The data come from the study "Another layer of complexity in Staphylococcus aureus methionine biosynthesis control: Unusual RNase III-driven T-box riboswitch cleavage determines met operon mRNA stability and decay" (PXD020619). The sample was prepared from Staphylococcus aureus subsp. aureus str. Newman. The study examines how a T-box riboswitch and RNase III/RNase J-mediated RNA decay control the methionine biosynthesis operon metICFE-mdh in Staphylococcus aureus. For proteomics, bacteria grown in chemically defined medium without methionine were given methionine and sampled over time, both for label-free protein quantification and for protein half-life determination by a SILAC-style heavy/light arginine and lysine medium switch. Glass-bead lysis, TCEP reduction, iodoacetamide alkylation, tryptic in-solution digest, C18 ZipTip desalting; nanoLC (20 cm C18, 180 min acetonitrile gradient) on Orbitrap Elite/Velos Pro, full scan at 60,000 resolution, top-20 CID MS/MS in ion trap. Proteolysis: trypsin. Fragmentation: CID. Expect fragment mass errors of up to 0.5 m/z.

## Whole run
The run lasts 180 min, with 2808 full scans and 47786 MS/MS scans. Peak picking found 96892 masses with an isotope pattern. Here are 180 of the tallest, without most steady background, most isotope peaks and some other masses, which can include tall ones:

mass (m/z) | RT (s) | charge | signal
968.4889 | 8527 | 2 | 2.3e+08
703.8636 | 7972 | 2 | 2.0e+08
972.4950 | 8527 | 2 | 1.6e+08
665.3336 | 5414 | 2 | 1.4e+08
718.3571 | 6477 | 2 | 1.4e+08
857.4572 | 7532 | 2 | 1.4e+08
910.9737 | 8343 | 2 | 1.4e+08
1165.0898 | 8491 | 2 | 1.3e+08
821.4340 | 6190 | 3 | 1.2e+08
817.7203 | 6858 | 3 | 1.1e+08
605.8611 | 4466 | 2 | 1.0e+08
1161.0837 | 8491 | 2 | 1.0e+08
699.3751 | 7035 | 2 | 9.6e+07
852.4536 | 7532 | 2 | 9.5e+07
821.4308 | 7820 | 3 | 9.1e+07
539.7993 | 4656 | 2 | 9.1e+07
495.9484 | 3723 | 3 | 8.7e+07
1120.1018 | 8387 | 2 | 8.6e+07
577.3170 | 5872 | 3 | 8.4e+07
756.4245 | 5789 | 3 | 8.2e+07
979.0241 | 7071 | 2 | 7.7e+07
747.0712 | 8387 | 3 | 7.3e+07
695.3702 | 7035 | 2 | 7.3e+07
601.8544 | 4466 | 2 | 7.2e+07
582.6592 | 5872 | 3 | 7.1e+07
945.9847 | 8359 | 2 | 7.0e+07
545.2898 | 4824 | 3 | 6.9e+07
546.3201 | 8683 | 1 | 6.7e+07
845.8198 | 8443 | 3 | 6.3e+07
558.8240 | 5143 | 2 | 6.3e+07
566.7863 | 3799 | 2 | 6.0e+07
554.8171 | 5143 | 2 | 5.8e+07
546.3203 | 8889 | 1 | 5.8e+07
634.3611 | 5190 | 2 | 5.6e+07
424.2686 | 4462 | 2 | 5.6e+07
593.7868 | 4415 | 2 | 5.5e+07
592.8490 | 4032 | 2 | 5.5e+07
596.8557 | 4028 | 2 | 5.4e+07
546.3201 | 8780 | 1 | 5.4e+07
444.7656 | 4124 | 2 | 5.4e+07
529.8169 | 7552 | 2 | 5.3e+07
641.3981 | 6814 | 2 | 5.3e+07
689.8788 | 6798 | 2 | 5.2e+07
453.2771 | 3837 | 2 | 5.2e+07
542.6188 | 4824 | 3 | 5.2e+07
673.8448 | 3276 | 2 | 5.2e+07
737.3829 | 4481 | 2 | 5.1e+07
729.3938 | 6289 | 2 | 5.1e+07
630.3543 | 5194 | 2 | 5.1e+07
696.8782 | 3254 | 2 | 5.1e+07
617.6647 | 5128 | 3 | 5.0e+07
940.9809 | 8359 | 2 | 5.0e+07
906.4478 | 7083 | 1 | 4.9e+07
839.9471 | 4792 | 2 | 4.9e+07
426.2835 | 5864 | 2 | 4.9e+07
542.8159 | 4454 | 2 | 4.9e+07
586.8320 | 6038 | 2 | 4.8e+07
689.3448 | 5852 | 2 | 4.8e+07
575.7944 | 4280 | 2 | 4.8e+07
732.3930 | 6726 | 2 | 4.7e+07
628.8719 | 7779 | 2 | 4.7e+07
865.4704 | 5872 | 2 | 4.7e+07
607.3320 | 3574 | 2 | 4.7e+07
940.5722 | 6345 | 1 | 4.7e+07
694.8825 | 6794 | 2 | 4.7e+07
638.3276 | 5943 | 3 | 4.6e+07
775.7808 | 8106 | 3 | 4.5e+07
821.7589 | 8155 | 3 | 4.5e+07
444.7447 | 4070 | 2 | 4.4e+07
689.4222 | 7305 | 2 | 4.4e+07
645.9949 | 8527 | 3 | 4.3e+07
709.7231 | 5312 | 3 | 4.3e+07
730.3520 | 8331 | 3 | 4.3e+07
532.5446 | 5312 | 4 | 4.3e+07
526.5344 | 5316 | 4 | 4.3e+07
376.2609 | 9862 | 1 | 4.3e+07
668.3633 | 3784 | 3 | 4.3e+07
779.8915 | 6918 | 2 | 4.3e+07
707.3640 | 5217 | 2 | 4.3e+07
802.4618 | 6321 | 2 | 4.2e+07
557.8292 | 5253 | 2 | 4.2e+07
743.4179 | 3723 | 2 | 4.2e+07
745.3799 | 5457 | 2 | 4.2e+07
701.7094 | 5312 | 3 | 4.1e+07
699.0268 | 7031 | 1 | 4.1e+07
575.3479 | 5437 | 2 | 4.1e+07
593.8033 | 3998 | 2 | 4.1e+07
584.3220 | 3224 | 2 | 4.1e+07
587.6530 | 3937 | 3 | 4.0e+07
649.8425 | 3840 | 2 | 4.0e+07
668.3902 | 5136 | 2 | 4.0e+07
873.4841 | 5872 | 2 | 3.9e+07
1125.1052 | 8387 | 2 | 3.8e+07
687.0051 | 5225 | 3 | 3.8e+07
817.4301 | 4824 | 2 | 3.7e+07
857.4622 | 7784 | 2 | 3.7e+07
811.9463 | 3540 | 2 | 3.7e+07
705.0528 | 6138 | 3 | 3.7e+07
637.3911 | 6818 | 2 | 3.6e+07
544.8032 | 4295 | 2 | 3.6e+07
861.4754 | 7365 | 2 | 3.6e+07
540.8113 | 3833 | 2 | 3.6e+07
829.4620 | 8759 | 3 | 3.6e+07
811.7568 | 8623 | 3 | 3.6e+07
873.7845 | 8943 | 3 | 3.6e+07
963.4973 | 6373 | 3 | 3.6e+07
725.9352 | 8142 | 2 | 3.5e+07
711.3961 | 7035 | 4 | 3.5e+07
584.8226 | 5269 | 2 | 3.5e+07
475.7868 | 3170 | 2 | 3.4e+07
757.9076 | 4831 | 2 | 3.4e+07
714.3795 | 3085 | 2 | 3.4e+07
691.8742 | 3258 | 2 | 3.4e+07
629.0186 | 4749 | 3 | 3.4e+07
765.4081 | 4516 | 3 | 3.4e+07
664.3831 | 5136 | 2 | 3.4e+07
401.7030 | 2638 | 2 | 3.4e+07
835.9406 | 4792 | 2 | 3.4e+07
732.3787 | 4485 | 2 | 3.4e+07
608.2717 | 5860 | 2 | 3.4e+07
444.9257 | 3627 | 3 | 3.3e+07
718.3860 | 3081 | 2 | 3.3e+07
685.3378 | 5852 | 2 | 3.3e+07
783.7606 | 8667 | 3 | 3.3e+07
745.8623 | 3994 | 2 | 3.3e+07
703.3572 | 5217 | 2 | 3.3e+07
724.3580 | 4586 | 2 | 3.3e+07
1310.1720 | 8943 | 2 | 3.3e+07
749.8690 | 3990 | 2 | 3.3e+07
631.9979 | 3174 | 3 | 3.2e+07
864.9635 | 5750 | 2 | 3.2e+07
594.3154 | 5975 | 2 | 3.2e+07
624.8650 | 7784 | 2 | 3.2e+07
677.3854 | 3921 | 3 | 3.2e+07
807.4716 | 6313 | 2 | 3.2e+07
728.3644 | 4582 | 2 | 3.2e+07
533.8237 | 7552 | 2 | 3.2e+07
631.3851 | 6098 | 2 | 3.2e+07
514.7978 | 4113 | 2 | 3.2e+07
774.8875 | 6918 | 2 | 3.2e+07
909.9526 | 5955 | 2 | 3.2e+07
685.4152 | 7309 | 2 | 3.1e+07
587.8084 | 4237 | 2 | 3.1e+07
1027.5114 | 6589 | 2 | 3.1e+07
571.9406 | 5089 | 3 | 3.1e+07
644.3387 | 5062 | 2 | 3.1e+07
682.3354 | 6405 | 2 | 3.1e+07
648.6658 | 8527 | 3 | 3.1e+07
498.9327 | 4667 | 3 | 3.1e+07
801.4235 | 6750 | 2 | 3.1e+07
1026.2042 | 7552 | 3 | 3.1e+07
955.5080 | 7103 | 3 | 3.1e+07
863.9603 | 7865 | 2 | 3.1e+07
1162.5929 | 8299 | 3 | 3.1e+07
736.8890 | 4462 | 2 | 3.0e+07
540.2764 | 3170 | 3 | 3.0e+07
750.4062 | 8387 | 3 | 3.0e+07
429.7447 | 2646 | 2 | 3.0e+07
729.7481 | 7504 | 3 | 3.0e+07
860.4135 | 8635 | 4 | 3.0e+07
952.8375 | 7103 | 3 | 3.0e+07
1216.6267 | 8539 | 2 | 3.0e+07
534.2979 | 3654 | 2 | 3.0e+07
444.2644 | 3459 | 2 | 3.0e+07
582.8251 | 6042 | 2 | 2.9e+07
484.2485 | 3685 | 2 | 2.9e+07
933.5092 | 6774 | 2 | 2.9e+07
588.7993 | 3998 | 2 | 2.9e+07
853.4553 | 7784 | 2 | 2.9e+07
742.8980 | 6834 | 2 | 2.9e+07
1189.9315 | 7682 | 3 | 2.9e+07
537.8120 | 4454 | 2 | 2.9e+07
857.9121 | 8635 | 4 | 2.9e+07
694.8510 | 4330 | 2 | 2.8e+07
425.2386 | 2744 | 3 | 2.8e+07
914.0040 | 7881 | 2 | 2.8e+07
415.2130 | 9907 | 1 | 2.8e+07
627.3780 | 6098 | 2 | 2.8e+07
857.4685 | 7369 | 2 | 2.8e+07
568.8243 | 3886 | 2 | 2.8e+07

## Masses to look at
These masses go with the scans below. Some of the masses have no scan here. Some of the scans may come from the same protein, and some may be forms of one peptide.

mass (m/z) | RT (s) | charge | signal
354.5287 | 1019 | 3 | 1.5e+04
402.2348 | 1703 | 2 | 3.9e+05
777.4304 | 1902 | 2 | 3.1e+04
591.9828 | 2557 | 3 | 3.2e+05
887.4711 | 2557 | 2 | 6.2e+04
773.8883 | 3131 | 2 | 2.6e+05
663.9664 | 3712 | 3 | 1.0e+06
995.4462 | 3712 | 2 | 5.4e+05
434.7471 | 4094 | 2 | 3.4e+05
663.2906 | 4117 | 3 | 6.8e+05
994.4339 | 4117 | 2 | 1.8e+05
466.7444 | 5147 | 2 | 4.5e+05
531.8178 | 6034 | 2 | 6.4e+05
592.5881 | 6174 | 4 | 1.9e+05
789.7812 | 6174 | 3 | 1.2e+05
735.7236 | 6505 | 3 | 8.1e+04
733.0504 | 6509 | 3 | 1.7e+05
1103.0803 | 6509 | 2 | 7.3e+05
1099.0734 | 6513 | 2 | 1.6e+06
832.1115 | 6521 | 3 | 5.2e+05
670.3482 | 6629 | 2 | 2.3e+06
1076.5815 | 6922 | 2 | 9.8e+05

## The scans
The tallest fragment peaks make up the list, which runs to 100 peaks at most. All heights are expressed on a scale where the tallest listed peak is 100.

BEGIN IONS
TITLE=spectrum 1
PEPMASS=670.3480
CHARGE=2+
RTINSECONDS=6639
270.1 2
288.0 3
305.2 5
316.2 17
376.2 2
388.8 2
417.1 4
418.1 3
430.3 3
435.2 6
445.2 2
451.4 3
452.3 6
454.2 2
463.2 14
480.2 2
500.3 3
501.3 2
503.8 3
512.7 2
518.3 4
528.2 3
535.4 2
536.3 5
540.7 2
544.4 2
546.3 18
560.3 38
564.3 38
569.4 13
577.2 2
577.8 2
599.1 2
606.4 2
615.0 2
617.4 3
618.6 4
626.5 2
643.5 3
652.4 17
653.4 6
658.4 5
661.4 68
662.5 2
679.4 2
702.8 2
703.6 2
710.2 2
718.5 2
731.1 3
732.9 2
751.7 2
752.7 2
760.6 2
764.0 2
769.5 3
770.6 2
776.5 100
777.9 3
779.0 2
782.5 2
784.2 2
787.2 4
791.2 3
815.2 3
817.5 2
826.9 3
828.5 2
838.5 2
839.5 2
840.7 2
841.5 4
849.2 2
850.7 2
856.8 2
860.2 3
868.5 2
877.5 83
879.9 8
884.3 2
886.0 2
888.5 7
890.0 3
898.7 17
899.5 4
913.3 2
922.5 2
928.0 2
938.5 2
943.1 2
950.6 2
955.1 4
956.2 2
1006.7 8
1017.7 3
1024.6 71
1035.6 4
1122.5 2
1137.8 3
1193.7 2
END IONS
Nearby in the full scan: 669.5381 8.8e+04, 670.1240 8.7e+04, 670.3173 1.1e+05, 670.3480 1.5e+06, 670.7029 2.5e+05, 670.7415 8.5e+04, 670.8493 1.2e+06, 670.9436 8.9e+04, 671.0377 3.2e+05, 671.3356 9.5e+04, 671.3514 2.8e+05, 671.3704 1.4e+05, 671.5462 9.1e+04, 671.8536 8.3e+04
Matched peaks: y7 = 776.5 | y8 = 877.5 | y9 = 1024.6 | b5 = 564.3 | y10-H2O^2 = 560.3 | b5-H2O = 546.3 | b3 = 316.2 | b4 = 463.2 | y10^2 = 569.4 | y9-H2O = 1006.7 | b8 = 888.5 | y4 = 452.3 | y3 = 305.2 | a5 = 536.3 | b9 = 1035.6 | b11 = 1193.7 | y6 = 679.4 | b4-H2O = 445.2
Candidates:
  SDIFTPNLFSAK (confidence 99%)
Protein: 65 kDa membrane protein (NWMN_1872, A6QIG2) (or a close relative)

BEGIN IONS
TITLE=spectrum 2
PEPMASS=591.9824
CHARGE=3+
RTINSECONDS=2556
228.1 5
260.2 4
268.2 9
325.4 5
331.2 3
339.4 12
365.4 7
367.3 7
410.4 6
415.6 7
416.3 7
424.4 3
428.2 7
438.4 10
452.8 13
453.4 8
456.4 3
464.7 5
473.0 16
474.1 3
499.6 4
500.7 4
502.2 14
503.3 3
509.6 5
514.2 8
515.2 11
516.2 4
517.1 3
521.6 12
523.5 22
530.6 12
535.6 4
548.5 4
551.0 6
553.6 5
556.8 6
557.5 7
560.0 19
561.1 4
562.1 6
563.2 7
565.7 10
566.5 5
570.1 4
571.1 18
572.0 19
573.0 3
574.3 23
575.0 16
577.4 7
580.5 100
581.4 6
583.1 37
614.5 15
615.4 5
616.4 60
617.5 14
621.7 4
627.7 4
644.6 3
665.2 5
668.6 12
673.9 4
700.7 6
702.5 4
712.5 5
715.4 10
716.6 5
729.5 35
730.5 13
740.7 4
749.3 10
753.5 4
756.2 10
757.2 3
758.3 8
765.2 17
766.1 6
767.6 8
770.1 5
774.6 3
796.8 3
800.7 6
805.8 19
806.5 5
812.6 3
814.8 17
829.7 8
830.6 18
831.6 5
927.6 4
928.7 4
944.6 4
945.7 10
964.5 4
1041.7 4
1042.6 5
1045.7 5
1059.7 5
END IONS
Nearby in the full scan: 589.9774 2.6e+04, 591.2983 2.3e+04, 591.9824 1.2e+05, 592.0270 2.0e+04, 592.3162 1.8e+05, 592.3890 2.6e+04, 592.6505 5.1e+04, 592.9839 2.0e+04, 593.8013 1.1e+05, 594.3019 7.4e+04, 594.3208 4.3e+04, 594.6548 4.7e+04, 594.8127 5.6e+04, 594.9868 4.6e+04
Matched peaks: y5 = 616.4 | y6 = 729.5 | b10^2 = 523.5 | b11-H2O^2 = 571.1 | y7 = 830.6 | b15^2 = 814.8 | y14-H2O^2 = 765.2 | b9^2 = 473.0 | b6 = 614.5 | y5 isotope = 617.5 | y6 isotope = 730.5 | b3-H2O = 339.4 | y9^2 = 530.6 | b7 = 715.4 | y8 = 945.7 | b4-H2O = 410.4 | b6 isotope = 615.4 | y7 isotope = 831.6 | y9 = 1059.7 | y6-NH3 = 712.5 | b10 = 1045.7 | b7 isotope = 716.6 | y2 = 260.2 | b9 = 944.6 | y12^2 = 673.9
Candidates:
  VKEASVTNDTLNNQIK (confidence 99%)
Protein: D-aminoacyl-tRNA deacylase (dtd, A6QHH5)

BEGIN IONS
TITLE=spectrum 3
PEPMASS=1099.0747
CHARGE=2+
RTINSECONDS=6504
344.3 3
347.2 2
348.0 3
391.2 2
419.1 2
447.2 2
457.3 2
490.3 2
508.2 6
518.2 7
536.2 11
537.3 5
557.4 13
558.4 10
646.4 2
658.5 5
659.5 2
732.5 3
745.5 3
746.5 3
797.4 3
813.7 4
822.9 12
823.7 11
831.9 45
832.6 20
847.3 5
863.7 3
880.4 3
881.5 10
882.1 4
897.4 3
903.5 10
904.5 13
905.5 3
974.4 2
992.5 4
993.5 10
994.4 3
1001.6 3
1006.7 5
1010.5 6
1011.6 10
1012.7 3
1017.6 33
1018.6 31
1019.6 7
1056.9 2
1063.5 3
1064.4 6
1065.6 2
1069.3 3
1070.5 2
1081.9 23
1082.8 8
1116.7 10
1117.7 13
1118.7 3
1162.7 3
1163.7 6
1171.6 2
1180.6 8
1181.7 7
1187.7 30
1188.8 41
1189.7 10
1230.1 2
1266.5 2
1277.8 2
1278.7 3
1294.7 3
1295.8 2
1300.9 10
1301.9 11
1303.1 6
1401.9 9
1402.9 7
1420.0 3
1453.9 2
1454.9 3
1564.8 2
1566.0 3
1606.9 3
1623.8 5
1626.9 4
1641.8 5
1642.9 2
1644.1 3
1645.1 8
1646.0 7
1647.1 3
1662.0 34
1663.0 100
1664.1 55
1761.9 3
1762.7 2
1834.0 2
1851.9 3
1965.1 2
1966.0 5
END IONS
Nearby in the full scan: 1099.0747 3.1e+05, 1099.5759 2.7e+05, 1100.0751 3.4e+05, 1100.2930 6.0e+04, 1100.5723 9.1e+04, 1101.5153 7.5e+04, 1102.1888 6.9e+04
Matched peaks: y16^2 = 831.9 | y16 = 1662.0 | y10 = 1017.6 | y12 = 1187.7 | y5 = 557.4 | b5 = 536.2 | y13 = 1300.9 | y9 = 903.5 | y17^2 = 881.5 | b9-NH3 = 993.5 | y11 = 1116.7 | y14 = 1401.9 | b11 = 1180.6 | b5-H2O = 518.2 | b11 isotope = 1181.7 | y14 isotope = 1402.9 | a5 = 508.2 | b9 = 1010.5 | b5 isotope = 537.3 | y6 = 658.5 | b16-NH3 = 1623.8 | b9-H2O = 992.5 | b10-H2O = 1063.5 | y7 = 745.5 | b8 = 897.4 | b11-H2O = 1162.7 | b9-NH3 isotope = 994.4 | b12 = 1294.7 | y6 isotope = 659.5 | b4-H2O = 419.1 | y3 = 347.2 | b18-NH3 = 1834.0 | b12 isotope = 1295.8
Candidates:
  ADSYVPYTIAVNGTSTPILSK (confidence 99%)
Protein: 65 kDa membrane protein (NWMN_1872, A6QIG2)

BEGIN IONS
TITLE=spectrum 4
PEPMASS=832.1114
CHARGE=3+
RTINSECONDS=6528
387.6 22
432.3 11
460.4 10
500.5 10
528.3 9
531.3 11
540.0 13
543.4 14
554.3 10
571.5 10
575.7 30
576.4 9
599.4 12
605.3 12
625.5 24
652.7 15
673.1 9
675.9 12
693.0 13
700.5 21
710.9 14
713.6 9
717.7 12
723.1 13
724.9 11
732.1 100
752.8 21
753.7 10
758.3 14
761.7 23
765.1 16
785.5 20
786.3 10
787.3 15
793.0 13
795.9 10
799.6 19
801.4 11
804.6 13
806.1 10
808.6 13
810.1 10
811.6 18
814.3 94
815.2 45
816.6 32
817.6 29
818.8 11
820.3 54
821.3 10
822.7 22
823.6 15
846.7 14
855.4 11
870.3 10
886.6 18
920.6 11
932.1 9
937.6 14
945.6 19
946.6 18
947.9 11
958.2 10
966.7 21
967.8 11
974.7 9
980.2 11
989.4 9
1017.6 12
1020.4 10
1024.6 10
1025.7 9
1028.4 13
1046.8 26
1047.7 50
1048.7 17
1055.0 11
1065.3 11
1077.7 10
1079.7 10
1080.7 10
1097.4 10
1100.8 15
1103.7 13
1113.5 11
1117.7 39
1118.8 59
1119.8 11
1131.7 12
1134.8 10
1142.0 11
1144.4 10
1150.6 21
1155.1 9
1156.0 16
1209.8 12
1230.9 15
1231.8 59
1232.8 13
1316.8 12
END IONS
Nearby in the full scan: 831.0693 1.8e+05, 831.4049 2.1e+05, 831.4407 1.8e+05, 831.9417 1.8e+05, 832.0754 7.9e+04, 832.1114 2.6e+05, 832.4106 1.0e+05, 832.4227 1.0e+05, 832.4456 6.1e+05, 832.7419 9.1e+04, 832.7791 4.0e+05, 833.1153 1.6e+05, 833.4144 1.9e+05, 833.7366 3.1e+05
Matched peaks: b11-H2O = 1231.8 | b11^2 = 625.5 | b14^2 = 761.7 | b8 = 966.7 | b10 = 1150.6 | y7 = 785.5 | y18^2 = 945.6 | y8 = 886.6 | y15^2 = 765.1 | b11-H2O isotope = 1232.8 | b5 = 605.3 | y11 = 1131.7 | b8 isotope = 967.8 | b9 = 1079.7 | y13^2 = 673.1
Candidates:
  ADRYVPYTIAVNGTSTPILSDLK (confidence 99%)
Protein: 65 kDa membrane protein (NWMN_1872, A6QIG2)

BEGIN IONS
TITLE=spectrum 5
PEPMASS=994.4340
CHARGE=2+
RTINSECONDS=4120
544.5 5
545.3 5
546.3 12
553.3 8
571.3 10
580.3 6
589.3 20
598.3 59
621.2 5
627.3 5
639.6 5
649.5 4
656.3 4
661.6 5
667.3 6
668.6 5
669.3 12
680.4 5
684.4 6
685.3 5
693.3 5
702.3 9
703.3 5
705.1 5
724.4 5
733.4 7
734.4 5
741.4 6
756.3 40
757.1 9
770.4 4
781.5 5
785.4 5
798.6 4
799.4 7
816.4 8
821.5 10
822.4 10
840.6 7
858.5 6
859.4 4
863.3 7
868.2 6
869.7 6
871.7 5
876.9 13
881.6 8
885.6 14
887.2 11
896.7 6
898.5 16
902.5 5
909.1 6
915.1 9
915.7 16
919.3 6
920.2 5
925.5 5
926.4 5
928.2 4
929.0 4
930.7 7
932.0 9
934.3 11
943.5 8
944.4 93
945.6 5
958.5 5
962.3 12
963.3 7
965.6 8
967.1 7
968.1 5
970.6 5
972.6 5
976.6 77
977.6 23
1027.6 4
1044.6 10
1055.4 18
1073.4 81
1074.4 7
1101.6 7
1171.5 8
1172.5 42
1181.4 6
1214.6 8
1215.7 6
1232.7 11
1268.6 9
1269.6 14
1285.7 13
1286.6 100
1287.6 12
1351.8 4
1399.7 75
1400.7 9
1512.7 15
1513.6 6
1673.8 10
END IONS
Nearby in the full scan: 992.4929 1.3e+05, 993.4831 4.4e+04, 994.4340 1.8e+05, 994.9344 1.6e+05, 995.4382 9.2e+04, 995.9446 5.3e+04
Matched peaks: y11 = 1286.6 | y8 = 944.4 | y9 = 1073.4 | y12 = 1399.7 | y10 = 1172.5 | y6 = 756.3 | b5 = 589.3 | y9-H2O = 1055.4 | b8-NH3 = 898.5 | y13 = 1512.7 | y15^2 = 885.6 | y11-NH3 = 1269.6 | y11 isotope = 1287.6 | y5 = 669.3 | y7 = 887.2 | b11 = 1232.7 | b9 = 1044.6 | b15 = 1673.8 | y14^2 = 821.5 | b5-H2O = 571.3 | y11-H2O = 1268.6 | y12 isotope = 1400.7 | b6 = 702.3 | b7 = 816.4 | b11-H2O = 1214.6 | b10 = 1101.6 | b7-NH3 = 799.4 | y9 isotope = 1074.4 | y13 isotope = 1513.6 | b6-H2O = 684.4 | y8 isotope = 945.6 | y8-H2O = 926.4
Candidates:
  MSQEILNVEGMSC[Carbamidomethyl]GHC[Carbamidomethyl]K[Label:13C(6)15N(2)] (confidence 99%)
Protein: Copper chaperone CopZ (copZ, A6QK48)

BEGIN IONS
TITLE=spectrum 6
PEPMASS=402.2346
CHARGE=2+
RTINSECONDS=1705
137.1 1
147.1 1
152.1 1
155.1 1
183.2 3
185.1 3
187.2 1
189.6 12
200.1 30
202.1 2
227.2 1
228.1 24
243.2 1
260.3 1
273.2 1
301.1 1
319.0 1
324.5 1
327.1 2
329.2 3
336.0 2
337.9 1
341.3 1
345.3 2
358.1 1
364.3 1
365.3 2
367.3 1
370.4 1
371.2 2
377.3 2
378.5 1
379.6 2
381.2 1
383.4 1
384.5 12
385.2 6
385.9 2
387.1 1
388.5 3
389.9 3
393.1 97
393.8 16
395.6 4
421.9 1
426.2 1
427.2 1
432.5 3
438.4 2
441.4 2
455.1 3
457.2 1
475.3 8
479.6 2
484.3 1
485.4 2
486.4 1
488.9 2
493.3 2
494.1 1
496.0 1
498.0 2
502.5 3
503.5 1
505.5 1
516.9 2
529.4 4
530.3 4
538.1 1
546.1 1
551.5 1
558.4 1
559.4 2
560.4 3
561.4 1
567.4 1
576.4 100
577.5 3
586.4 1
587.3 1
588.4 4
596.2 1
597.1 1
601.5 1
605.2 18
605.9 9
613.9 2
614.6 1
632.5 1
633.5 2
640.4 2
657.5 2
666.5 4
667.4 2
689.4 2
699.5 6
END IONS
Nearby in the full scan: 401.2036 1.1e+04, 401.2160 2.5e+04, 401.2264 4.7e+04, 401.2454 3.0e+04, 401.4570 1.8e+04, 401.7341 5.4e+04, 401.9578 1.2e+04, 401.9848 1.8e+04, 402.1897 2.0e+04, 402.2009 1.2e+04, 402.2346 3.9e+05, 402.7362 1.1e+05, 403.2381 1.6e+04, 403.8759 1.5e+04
Matched peaks: y5 = 576.4 | precursor-H2O^2 = 393.1 | a2 = 200.1 | b2 = 228.1 | y4 = 475.3 | y5 isotope = 577.5 | b3 = 329.2 | y6 = 689.4 | y6^2 = 345.3
Candidates:
  NLTSQIK (confidence 98%)
Protein: 65 kDa membrane protein (NWMN_1872, A6QIG2) (or a close relative)

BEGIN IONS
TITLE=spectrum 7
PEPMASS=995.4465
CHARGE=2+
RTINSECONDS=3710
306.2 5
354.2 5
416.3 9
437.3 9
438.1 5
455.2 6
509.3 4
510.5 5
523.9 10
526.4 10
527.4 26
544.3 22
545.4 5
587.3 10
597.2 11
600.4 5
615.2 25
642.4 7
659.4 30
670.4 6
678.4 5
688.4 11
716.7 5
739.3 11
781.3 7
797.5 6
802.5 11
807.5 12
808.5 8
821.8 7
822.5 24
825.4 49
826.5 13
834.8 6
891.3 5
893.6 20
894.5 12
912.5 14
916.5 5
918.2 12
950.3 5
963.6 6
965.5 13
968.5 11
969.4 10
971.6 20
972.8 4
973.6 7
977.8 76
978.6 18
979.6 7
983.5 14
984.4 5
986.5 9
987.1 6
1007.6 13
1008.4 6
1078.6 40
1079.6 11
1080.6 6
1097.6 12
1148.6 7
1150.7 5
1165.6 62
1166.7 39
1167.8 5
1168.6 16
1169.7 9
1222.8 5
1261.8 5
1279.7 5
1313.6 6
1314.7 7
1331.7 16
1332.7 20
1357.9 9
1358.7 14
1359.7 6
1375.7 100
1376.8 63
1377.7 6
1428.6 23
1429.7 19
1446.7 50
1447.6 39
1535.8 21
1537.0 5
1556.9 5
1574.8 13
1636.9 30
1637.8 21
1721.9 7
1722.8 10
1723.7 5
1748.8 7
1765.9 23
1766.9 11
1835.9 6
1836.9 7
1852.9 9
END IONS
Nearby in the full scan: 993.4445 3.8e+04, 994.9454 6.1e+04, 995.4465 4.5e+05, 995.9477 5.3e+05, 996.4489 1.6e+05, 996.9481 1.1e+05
Matched peaks: y12 = 1375.7 | y12 isotope = 1376.8 | y10 = 1165.6 | b13 = 1446.7 | b7 = 825.4 | y9 = 1078.6 | b13 isotope = 1447.6 | y10 isotope = 1166.7 | y5 = 659.4 | y14 = 1636.9 | y4-NH3 = 527.4 | b5 = 615.2 | y6 = 822.5 | y15 = 1765.9 | b13-H2O = 1428.6 | y4 = 544.3 | y13 = 1535.8 | y14 isotope = 1637.8 | y7 = 893.6 | b13-H2O isotope = 1429.7 | b12 = 1331.7 | b11 = 1168.6 | b8 = 912.5 | b9 = 983.5 | y12-NH3 = 1358.7 | b14 = 1574.8 | y8 = 1007.6 | b7 isotope = 826.5 | b9-H2O = 965.5 | b10 = 1097.6 | b7-H2O = 807.5 | y7 isotope = 894.5 | y15 isotope = 1766.9 | b5-H2O = 597.2 | y12^2 = 688.4 | a5 = 587.3 | y4-H2O = 526.4 | y3 = 416.3 | b11 isotope = 1169.7 | precursor-H2O^2 = 986.5 | b4-H2O = 437.3 | y16 = 1852.9 | y10-NH3 = 1148.6 | y5-NH3 = 642.4 | b12-NH3 = 1314.7 | y15-NH3 = 1748.8 | b15 = 1721.9 | b12-H2O = 1313.6 | y8 isotope = 1008.4 | y12-NH3 isotope = 1359.7 | a7 = 797.5 | b4 = 455.2 | b9 isotope = 984.4 | b3 = 354.2 | b11-H2O = 1150.7 | y4 isotope = 545.4
Candidates:
  HSETC[Carbamidomethyl]PISANAYDQFNK[Label:13C(6)15N(2)] (confidence 99%)
Protein: Uncharacterized protein (NWMN_0710, A0A0H3K7K9)

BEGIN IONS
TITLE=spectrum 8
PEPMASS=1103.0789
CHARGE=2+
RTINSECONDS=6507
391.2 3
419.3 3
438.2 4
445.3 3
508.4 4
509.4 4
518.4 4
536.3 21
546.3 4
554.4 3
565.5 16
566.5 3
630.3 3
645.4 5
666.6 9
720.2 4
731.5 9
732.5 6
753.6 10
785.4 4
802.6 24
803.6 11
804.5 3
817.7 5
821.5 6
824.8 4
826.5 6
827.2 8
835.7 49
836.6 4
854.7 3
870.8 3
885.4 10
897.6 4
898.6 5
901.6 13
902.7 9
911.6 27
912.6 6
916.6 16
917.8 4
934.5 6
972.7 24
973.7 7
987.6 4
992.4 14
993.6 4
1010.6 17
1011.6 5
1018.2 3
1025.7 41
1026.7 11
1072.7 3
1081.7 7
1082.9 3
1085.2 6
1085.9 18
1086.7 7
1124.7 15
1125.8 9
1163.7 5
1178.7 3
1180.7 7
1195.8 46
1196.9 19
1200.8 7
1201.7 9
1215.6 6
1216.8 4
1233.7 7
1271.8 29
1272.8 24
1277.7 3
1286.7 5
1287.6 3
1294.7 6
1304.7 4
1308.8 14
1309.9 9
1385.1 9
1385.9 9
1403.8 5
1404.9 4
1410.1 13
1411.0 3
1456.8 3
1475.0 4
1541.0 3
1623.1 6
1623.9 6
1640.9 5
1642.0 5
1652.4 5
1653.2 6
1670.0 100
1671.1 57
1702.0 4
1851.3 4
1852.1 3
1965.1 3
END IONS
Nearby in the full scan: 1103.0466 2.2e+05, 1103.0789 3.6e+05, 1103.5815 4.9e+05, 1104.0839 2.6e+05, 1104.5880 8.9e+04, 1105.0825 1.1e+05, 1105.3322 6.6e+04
Against scan 3, the neutral mass is about 8.01 Da heavier. Recurring here: that scan's b5, b8, b9, b11 and b12. Shifted by that mass: scan 3's y5 to 565.5, y6 to 666.6, y7 to 753.6, y9 to 911.6, y10 to 1025.7.
Matched peaks: y16 = 1670.0 | y16 isotope = 1671.1 | y16^2 = 835.7 | y12 = 1195.8 | y10 = 1025.7 | y9 = 911.6 | b5 = 536.3 | y12 isotope = 1196.9 | b9 = 1010.6 | y5 = 565.5 | y11 = 1124.7 | y13 = 1308.8 | b9-H2O = 992.4 | y14 = 1410.1 | y10 isotope = 1026.7 | y7 = 753.6 | y17^2 = 885.4 | y6 = 666.6 | y11 isotope = 1125.8 | y13 isotope = 1309.9 | b11 = 1180.7 | b10 = 1081.7 | b12 = 1294.7 | y9 isotope = 912.6 | b9 isotope = 1011.6 | b16 = 1640.9 | b16 isotope = 1642.0 | a5 = 508.4 | b8 = 897.6 | b5-H2O = 518.4 | b9-H2O isotope = 993.6 | b12-NH3 = 1277.7 | y5 isotope = 566.5 | y12-NH3 = 1178.7 | y8 = 854.7 | b4-H2O = 419.3 | y14 isotope = 1411.0
Candidates:
  ADSYVPYTIAVNGTSTPILSK[Label:13C(6)15N(2)] (confidence 99%)
Protein: 65 kDa membrane protein (NWMN_1872, A6QIG2)

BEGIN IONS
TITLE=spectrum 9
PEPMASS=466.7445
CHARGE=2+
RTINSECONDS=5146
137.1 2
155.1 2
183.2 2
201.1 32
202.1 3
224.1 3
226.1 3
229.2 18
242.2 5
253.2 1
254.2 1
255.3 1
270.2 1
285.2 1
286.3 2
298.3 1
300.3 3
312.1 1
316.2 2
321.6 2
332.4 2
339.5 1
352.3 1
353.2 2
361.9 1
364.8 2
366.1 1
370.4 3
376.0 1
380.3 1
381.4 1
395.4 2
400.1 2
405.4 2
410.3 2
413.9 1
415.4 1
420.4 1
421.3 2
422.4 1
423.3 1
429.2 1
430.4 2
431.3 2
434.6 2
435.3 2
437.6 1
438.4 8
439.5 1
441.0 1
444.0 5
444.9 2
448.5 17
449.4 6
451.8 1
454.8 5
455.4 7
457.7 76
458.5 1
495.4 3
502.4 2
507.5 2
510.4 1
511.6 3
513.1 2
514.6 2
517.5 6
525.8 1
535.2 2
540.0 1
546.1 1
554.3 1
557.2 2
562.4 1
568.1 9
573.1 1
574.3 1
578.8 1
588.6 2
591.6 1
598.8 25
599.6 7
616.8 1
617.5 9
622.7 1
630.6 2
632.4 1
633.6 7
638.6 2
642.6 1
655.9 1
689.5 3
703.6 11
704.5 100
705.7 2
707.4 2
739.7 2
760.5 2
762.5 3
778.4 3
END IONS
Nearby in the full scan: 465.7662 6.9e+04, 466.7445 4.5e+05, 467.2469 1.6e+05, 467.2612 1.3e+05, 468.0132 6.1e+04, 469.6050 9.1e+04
Matched peaks: y6 = 704.5 | precursor-H2O^2 = 457.7 | a2 = 201.1 | b2 = 229.2 | y5 = 617.5 | b7 = 778.4 | b6-H2O = 689.5 | y2 = 226.1 | b7-H2O = 760.5 | y6 isotope = 705.7 | y1 = 155.1 | y1-H2O = 137.1 | y4 = 502.4
Candidates:
  DLSDYIAK[Label:13C(6)15N(2)] (confidence 98%)
Protein: Uncharacterized protein (NWMN_0710, A0A0H3K7K9)

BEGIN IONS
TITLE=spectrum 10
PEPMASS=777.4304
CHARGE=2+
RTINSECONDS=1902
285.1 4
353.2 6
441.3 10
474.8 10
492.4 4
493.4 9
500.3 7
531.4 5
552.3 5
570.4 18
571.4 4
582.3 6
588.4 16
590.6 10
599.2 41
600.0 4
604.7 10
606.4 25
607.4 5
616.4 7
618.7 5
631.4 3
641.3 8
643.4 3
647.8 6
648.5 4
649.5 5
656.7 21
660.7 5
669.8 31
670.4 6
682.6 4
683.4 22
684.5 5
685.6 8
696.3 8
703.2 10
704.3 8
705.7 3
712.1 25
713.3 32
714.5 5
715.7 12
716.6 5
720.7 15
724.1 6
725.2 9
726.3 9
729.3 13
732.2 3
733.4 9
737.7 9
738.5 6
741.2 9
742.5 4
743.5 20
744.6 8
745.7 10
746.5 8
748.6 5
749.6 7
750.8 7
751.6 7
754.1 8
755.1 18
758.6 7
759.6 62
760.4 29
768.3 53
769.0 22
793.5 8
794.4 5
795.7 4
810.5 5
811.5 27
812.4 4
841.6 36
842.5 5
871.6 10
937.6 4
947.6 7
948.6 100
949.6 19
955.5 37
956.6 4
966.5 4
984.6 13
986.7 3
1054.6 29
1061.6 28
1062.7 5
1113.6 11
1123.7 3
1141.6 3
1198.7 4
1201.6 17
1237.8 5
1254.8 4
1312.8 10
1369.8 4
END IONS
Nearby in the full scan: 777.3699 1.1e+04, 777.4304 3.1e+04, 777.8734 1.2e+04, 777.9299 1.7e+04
Matched peaks: y7 = 948.6 | precursor-H2O^2 = 768.3 | y9^2 = 599.2 | y8 = 1061.6 | y6 = 811.5 | b5 = 606.4 | y11-H2O^2 = 712.1 | y5 = 683.4 | b6 = 743.5 | y7 isotope = 949.6 | y4 = 570.4 | b5-H2O = 588.4 | b8 = 984.6 | b9 = 1113.6 | y3 = 441.3 | y10 = 1312.8 | b7 = 871.6 | y7^2 = 474.8 | b4 = 493.4 | b6 isotope = 744.6 | y6-H2O = 793.5 | b5 isotope = 607.4 | y4-H2O = 552.3 | y5 isotope = 684.5 | y8 isotope = 1062.7 | y8^2 = 531.4 | y4 isotope = 571.4 | y6 isotope = 812.4 | b11 = 1369.8
Candidates:
  IQDK[Label:13C(6)15N(2)]IHQIEQQR[Label:13C(6)15N(4)] (confidence 99%)
Protein: Bifunctional protein PyrR (pyrR, A6QG99)

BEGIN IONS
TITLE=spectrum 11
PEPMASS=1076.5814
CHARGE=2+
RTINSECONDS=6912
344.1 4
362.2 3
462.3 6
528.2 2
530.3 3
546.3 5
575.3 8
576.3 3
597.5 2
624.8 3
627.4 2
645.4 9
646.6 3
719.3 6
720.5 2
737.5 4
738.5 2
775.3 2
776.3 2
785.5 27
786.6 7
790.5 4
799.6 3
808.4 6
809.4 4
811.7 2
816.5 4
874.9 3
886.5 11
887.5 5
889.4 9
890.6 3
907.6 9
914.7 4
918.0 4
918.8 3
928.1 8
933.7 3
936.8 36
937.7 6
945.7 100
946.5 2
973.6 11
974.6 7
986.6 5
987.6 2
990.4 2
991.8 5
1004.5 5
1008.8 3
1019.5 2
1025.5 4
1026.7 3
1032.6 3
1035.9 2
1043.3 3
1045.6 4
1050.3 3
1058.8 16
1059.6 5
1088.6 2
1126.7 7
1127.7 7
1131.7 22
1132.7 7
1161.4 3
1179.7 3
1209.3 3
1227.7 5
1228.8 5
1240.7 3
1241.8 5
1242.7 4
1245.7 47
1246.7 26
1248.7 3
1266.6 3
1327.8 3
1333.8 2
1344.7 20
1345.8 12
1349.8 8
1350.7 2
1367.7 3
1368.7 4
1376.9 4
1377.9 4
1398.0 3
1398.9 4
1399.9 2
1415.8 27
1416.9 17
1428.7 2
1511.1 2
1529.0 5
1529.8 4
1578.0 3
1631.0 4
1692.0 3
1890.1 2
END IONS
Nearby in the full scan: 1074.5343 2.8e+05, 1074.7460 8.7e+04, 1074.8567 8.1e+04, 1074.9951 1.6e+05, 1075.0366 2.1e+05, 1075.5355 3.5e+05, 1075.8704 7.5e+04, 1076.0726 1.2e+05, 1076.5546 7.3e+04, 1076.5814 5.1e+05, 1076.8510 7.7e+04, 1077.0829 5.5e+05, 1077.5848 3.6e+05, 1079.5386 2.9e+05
Relative to scan 4, this peptide measures about 342.16 Da lighter. Shared peaks include that scan's y7, y8, y11 and y18^2. Moved by the same mass: scan 4's b9 to 737.5 (b6 here), b10 to 808.4 (b7 here).
Matched peaks: y18^2 = 945.7 | y12 = 1245.7 | y18-H2O^2 = 936.8 | y14 = 1415.8 | y7 = 785.5 | y12 isotope = 1246.7 | y11 = 1131.7 | y13 = 1344.7 | y14 isotope = 1416.9 | y13 isotope = 1345.8 | y9 = 973.6 | y8 = 886.5 | b8-H2O = 889.4 | b8 = 907.6 | b13-H2O = 1349.8 | y5 = 575.3 | y7 isotope = 786.6 | y11 isotope = 1132.7 | y9 isotope = 974.6 | b6-H2O = 719.3 | b7 = 808.4 | y4 = 462.3 | y12-H2O = 1227.7 | y12-H2O isotope = 1228.8 | y8 isotope = 887.5 | b9-NH3 = 1004.5 | b6 = 737.5 | b7-H2O = 790.5 | y13-NH3 = 1327.8 | b12 = 1266.6 | b8-H2O isotope = 890.6 | b12-H2O = 1248.7 | y5 isotope = 576.3 | b11 = 1179.7 | b13 = 1367.7 | y18 = 1890.1 | b6 isotope = 738.5 | b6-H2O isotope = 720.5
Candidates:
  YVPYTIAVNGTSTPILSDLK (confidence 99%)
Protein: 65 kDa membrane protein (NWMN_1872, A6QIG2)

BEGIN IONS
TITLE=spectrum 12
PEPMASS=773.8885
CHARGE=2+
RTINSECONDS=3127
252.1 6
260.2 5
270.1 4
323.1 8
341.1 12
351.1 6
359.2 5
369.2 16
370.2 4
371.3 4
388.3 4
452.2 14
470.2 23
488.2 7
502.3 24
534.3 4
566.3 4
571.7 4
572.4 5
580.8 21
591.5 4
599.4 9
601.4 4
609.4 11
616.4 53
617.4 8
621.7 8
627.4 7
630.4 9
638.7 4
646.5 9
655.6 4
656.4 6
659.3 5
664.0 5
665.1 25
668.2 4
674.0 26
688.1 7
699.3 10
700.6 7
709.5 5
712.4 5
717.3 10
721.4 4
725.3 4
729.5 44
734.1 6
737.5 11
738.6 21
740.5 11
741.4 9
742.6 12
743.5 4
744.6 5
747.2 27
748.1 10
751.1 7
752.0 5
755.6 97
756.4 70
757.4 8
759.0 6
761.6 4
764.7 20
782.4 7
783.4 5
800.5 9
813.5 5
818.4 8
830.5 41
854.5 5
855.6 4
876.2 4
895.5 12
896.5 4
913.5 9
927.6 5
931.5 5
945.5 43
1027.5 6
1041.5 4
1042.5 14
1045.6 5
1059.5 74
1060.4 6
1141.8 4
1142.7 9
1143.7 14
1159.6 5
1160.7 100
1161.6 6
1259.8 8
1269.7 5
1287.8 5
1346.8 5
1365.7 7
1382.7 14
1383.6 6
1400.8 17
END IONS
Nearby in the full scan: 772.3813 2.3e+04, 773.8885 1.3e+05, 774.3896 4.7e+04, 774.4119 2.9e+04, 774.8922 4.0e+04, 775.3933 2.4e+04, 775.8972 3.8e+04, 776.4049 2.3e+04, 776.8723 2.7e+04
Against scan 2, this peptide measures about 227.16 Da lighter. Shared peaks include scan 2's y5, y6, y7, y8, y9 and y12^2. Moved by the same mass: scan 2's b7 to 488.2 (b5 here), b9 to 717.3 (b7 here), b10 to 818.4 (b8 here).
Matched peaks: y10 = 1160.7 | y9 = 1059.5 | y5 = 616.4 | y6 = 729.5 | y8 = 945.5 | y7 = 830.5 | y12^2 = 674.0 | y12-H2O^2 = 665.1 | y4 = 502.3 | b5-H2O = 470.2 | y10^2 = 580.8 | b13 or y13-NH3 = 1400.8 | b4-H2O = 369.2 | y9-NH3 = 1042.5 | y10-NH3 = 1143.7 | b13-H2O = 1382.7 | b7 = 717.3 | b7-H2O = 699.3 | b9-H2O = 913.5 | y5-NH3 = 599.4 | y11^2 = 630.4 | b8-H2O = 800.5 | b8 = 818.4 | y5 isotope = 617.4 | y11 = 1259.8 | b5 = 488.2 | y9 isotope = 1060.4 | y10 isotope = 1161.6 | b10-H2O = 1027.5 | y12 = 1346.8 | b12 = 1287.8 | b9 = 931.5 | b10 = 1045.6 | y13^2 = 709.5 | a4 = 359.2 | y6-NH3 = 712.4 | y7-NH3 = 813.5 | b11 = 1159.6 | y8-H2O = 927.6 | b3-H2O = 270.1 | b4-H2O isotope = 370.2 | y3 = 388.3
Candidates:
  EASVTNDTLNNQIK (confidence 99%)
Protein: D-aminoacyl-tRNA deacylase (dtd, A6QHH5)

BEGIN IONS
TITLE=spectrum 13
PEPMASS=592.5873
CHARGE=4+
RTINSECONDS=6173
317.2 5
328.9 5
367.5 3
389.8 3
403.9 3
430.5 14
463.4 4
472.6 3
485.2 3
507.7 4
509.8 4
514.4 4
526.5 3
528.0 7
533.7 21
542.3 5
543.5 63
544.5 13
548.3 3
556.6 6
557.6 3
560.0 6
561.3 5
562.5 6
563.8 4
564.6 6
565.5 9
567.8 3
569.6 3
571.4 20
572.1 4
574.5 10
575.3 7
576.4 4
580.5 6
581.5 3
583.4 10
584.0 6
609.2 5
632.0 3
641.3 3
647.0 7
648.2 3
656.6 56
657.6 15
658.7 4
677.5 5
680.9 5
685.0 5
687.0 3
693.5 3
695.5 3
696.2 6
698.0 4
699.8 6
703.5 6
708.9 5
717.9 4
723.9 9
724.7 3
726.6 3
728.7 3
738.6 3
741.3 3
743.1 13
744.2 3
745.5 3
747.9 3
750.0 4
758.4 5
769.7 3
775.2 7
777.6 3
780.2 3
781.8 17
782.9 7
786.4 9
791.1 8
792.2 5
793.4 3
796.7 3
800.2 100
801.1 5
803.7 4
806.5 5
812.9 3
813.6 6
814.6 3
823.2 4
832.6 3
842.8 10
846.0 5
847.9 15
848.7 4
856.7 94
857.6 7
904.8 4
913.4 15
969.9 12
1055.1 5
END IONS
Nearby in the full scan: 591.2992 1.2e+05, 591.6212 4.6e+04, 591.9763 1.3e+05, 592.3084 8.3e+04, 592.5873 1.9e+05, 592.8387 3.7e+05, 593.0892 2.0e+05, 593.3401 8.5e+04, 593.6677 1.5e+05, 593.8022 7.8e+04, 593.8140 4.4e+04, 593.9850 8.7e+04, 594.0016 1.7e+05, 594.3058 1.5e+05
Matched peaks: b14^2 = 800.2 | b15^2 = 856.7 | y5 = 543.5 | y6 = 656.6 | b14^3 or b9-H2O^2 = 533.7 | b15^3 = 571.4 | y14^2 = 781.8 | b16^2 = 913.4 | y6 isotope = 657.6 | b15-H2O^2 or b15-NH3^2 = 847.9 | y4 = 430.5 | y5 isotope = 544.5 | b13^2 = 743.1 | b17^2 = 969.9 | b14-H2O^2 = 791.1 | y3 = 317.2 | b7 = 806.5 | b6 = 677.5 | y7 = 769.7
Candidates:
  IAHEILEYNKGTDNLILLGIK (confidence 99%)
Protein: Bifunctional protein PyrR (pyrR, A6QG99)

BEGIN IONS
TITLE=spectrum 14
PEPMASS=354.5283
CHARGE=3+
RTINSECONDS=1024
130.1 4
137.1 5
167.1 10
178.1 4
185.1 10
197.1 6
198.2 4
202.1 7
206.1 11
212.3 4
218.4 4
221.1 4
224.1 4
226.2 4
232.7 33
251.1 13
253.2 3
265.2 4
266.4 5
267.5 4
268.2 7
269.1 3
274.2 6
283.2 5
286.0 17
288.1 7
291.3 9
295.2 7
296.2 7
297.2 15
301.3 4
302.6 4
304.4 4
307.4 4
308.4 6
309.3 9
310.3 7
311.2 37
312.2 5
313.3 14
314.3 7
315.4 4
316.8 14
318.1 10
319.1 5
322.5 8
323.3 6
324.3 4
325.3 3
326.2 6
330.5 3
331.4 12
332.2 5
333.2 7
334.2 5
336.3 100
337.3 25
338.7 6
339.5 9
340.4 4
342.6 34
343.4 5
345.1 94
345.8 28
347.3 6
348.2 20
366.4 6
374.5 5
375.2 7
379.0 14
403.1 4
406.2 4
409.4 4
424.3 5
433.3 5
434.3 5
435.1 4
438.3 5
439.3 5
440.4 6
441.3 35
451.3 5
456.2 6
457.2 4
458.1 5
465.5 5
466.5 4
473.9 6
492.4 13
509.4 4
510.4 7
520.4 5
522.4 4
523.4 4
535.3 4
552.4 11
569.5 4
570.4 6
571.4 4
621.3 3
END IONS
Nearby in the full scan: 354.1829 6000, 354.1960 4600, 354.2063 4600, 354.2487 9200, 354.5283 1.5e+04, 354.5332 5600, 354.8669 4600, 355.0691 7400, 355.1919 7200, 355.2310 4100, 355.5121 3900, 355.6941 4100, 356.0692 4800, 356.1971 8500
Against scan 10, the neutral mass is about 492.28 Da lighter. Recurring here: scan 10's y3 and y4. Shifted by that mass: that scan's b6 to 251.1 (b2 here), b8 to 492.4 (b4 here), b9 to 621.3 (b5 here).
Matched peaks: b5^2 = 311.2 | y3 = 441.3 | y5^2 = 342.6 | y4^2 = 286.0 | y2 = 313.3 | b4 = 492.4 | b2 = 251.1 | y1-H2O = 167.1 | y1 = 185.1 | y4 = 570.4 | b5 = 621.3
Candidates:
  IHQIEQQR[Label:13C(6)15N(4)] (confidence 98%)
Protein: Bifunctional protein PyrR (pyrR, A6QG99)

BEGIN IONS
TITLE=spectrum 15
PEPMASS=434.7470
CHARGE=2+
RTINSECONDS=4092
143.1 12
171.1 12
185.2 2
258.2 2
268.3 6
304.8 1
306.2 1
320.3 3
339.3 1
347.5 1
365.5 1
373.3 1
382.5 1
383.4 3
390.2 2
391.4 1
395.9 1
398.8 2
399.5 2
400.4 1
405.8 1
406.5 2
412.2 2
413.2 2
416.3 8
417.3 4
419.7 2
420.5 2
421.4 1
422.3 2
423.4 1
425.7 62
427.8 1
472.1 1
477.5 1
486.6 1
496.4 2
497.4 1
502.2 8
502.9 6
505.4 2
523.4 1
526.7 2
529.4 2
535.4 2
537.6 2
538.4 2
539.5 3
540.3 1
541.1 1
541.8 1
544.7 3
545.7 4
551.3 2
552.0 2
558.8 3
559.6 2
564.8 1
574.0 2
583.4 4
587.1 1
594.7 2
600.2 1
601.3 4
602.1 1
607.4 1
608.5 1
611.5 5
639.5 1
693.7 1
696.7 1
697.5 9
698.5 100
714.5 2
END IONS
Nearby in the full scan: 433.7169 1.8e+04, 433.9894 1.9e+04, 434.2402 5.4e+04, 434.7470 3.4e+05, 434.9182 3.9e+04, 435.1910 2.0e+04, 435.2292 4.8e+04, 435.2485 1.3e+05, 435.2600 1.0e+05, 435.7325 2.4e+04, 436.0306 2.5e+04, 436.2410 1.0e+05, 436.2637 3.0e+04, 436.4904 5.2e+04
Matched peaks: y6 = 698.5 | precursor-H2O^2 = 425.7 | b2 = 171.1 | a2 = 143.1 | y2 = 268.3 | y5 = 611.5 | b6-H2O = 583.4 | b6 = 601.3 | y3 = 383.4 | b3 = 258.2 | b6 isotope = 602.1
Candidates:
  GISDLDLK[Label:13C(6)15N(2)] (confidence 99%)
Protein: 65 kDa membrane protein (NWMN_1872, A6QIG2) (or a close relative)

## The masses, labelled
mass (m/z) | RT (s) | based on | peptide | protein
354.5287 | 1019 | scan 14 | IHQIEQQR[Label:13C(6)15N(4)] | pyrR
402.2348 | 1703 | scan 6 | NLTSQIK | NWMN_1872 (or a close relative)
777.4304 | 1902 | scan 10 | IQDK[Label:13C(6)15N(2)]IHQIEQQR[Label:13C(6)15N(4)] | pyrR
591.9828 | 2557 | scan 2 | VKEASVTNDTLNNQIK | dtd
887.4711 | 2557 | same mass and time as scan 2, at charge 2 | VKEASVTNDTLNNQIK | dtd
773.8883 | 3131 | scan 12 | EASVTNDTLNNQIK | dtd
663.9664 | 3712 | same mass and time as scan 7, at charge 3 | HSETC[Carbamidomethyl]PISANAYDQFNK[Label:13C(6)15N(2)] | Uncharacterized protein (A0A0H3K7K9)
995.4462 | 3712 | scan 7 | HSETC[Carbamidomethyl]PISANAYDQFNK[Label:13C(6)15N(2)] | Uncharacterized protein (A0A0H3K7K9)
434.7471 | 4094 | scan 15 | GISDLDLK[Label:13C(6)15N(2)] | NWMN_1872 (or a close relative)
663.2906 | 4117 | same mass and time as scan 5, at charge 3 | MSQEILNVEGMSC[Carbamidomethyl]GHC[Carbamidomethyl]K[Label:13C(6)15N(2)] | copZ
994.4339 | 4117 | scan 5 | MSQEILNVEGMSC[Carbamidomethyl]GHC[Carbamidomethyl]K[Label:13C(6)15N(2)] | copZ
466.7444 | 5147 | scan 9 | DLSDYIAK[Label:13C(6)15N(2)] | Uncharacterized protein (A0A0H3K7K9)
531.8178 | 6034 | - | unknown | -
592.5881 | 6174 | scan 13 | IAHEILEYNKGTDNLILLGIK | pyrR
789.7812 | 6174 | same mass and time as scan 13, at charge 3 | IAHEILEYNKGTDNLILLGIK | pyrR
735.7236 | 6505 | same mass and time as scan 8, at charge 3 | ADSYVPYTIAVNGTSTPILSK[Label:13C(6)15N(2)] | NWMN_1872
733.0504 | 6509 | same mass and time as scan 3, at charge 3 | ADSYVPYTIAVNGTSTPILSK | NWMN_1872
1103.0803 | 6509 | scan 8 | ADSYVPYTIAVNGTSTPILSK[Label:13C(6)15N(2)] | NWMN_1872
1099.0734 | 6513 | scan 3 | ADSYVPYTIAVNGTSTPILSK | NWMN_1872
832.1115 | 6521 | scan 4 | ADRYVPYTIAVNGTSTPILSDLK | NWMN_1872
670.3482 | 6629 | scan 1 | SDIFTPNLFSAK | NWMN_1872 (or a close relative)
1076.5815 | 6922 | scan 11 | YVPYTIAVNGTSTPILSDLK | NWMN_1872

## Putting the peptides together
- Scans 1, 3, 4, 6, 8, 11 and 15: 6 peptides of 65 kDa membrane protein (NWMN_1872, A6QIG2). These scans cover residues 300-306, 372-394, 477-497, 524-531 and 554-565 of its 584 residues. 3 of the peptides could also come from a close relative.
- Scans 2 and 12: 2 peptides of D-aminoacyl-tRNA deacylase (dtd, A6QHH5). These scans cover residues 8-23 of its 150 residues.
- Scans 7 and 9: 2 peptides of Uncharacterized protein (NWMN_0710, A0A0H3K7K9). These scans cover residues 26-42 and 61-68 of its 106 residues.
- Scans 10, 13 and 14: 3 peptides of Bifunctional protein PyrR (pyrR, A6QG99). These scans cover residues 19-39 and 49-60 of its 175 residues.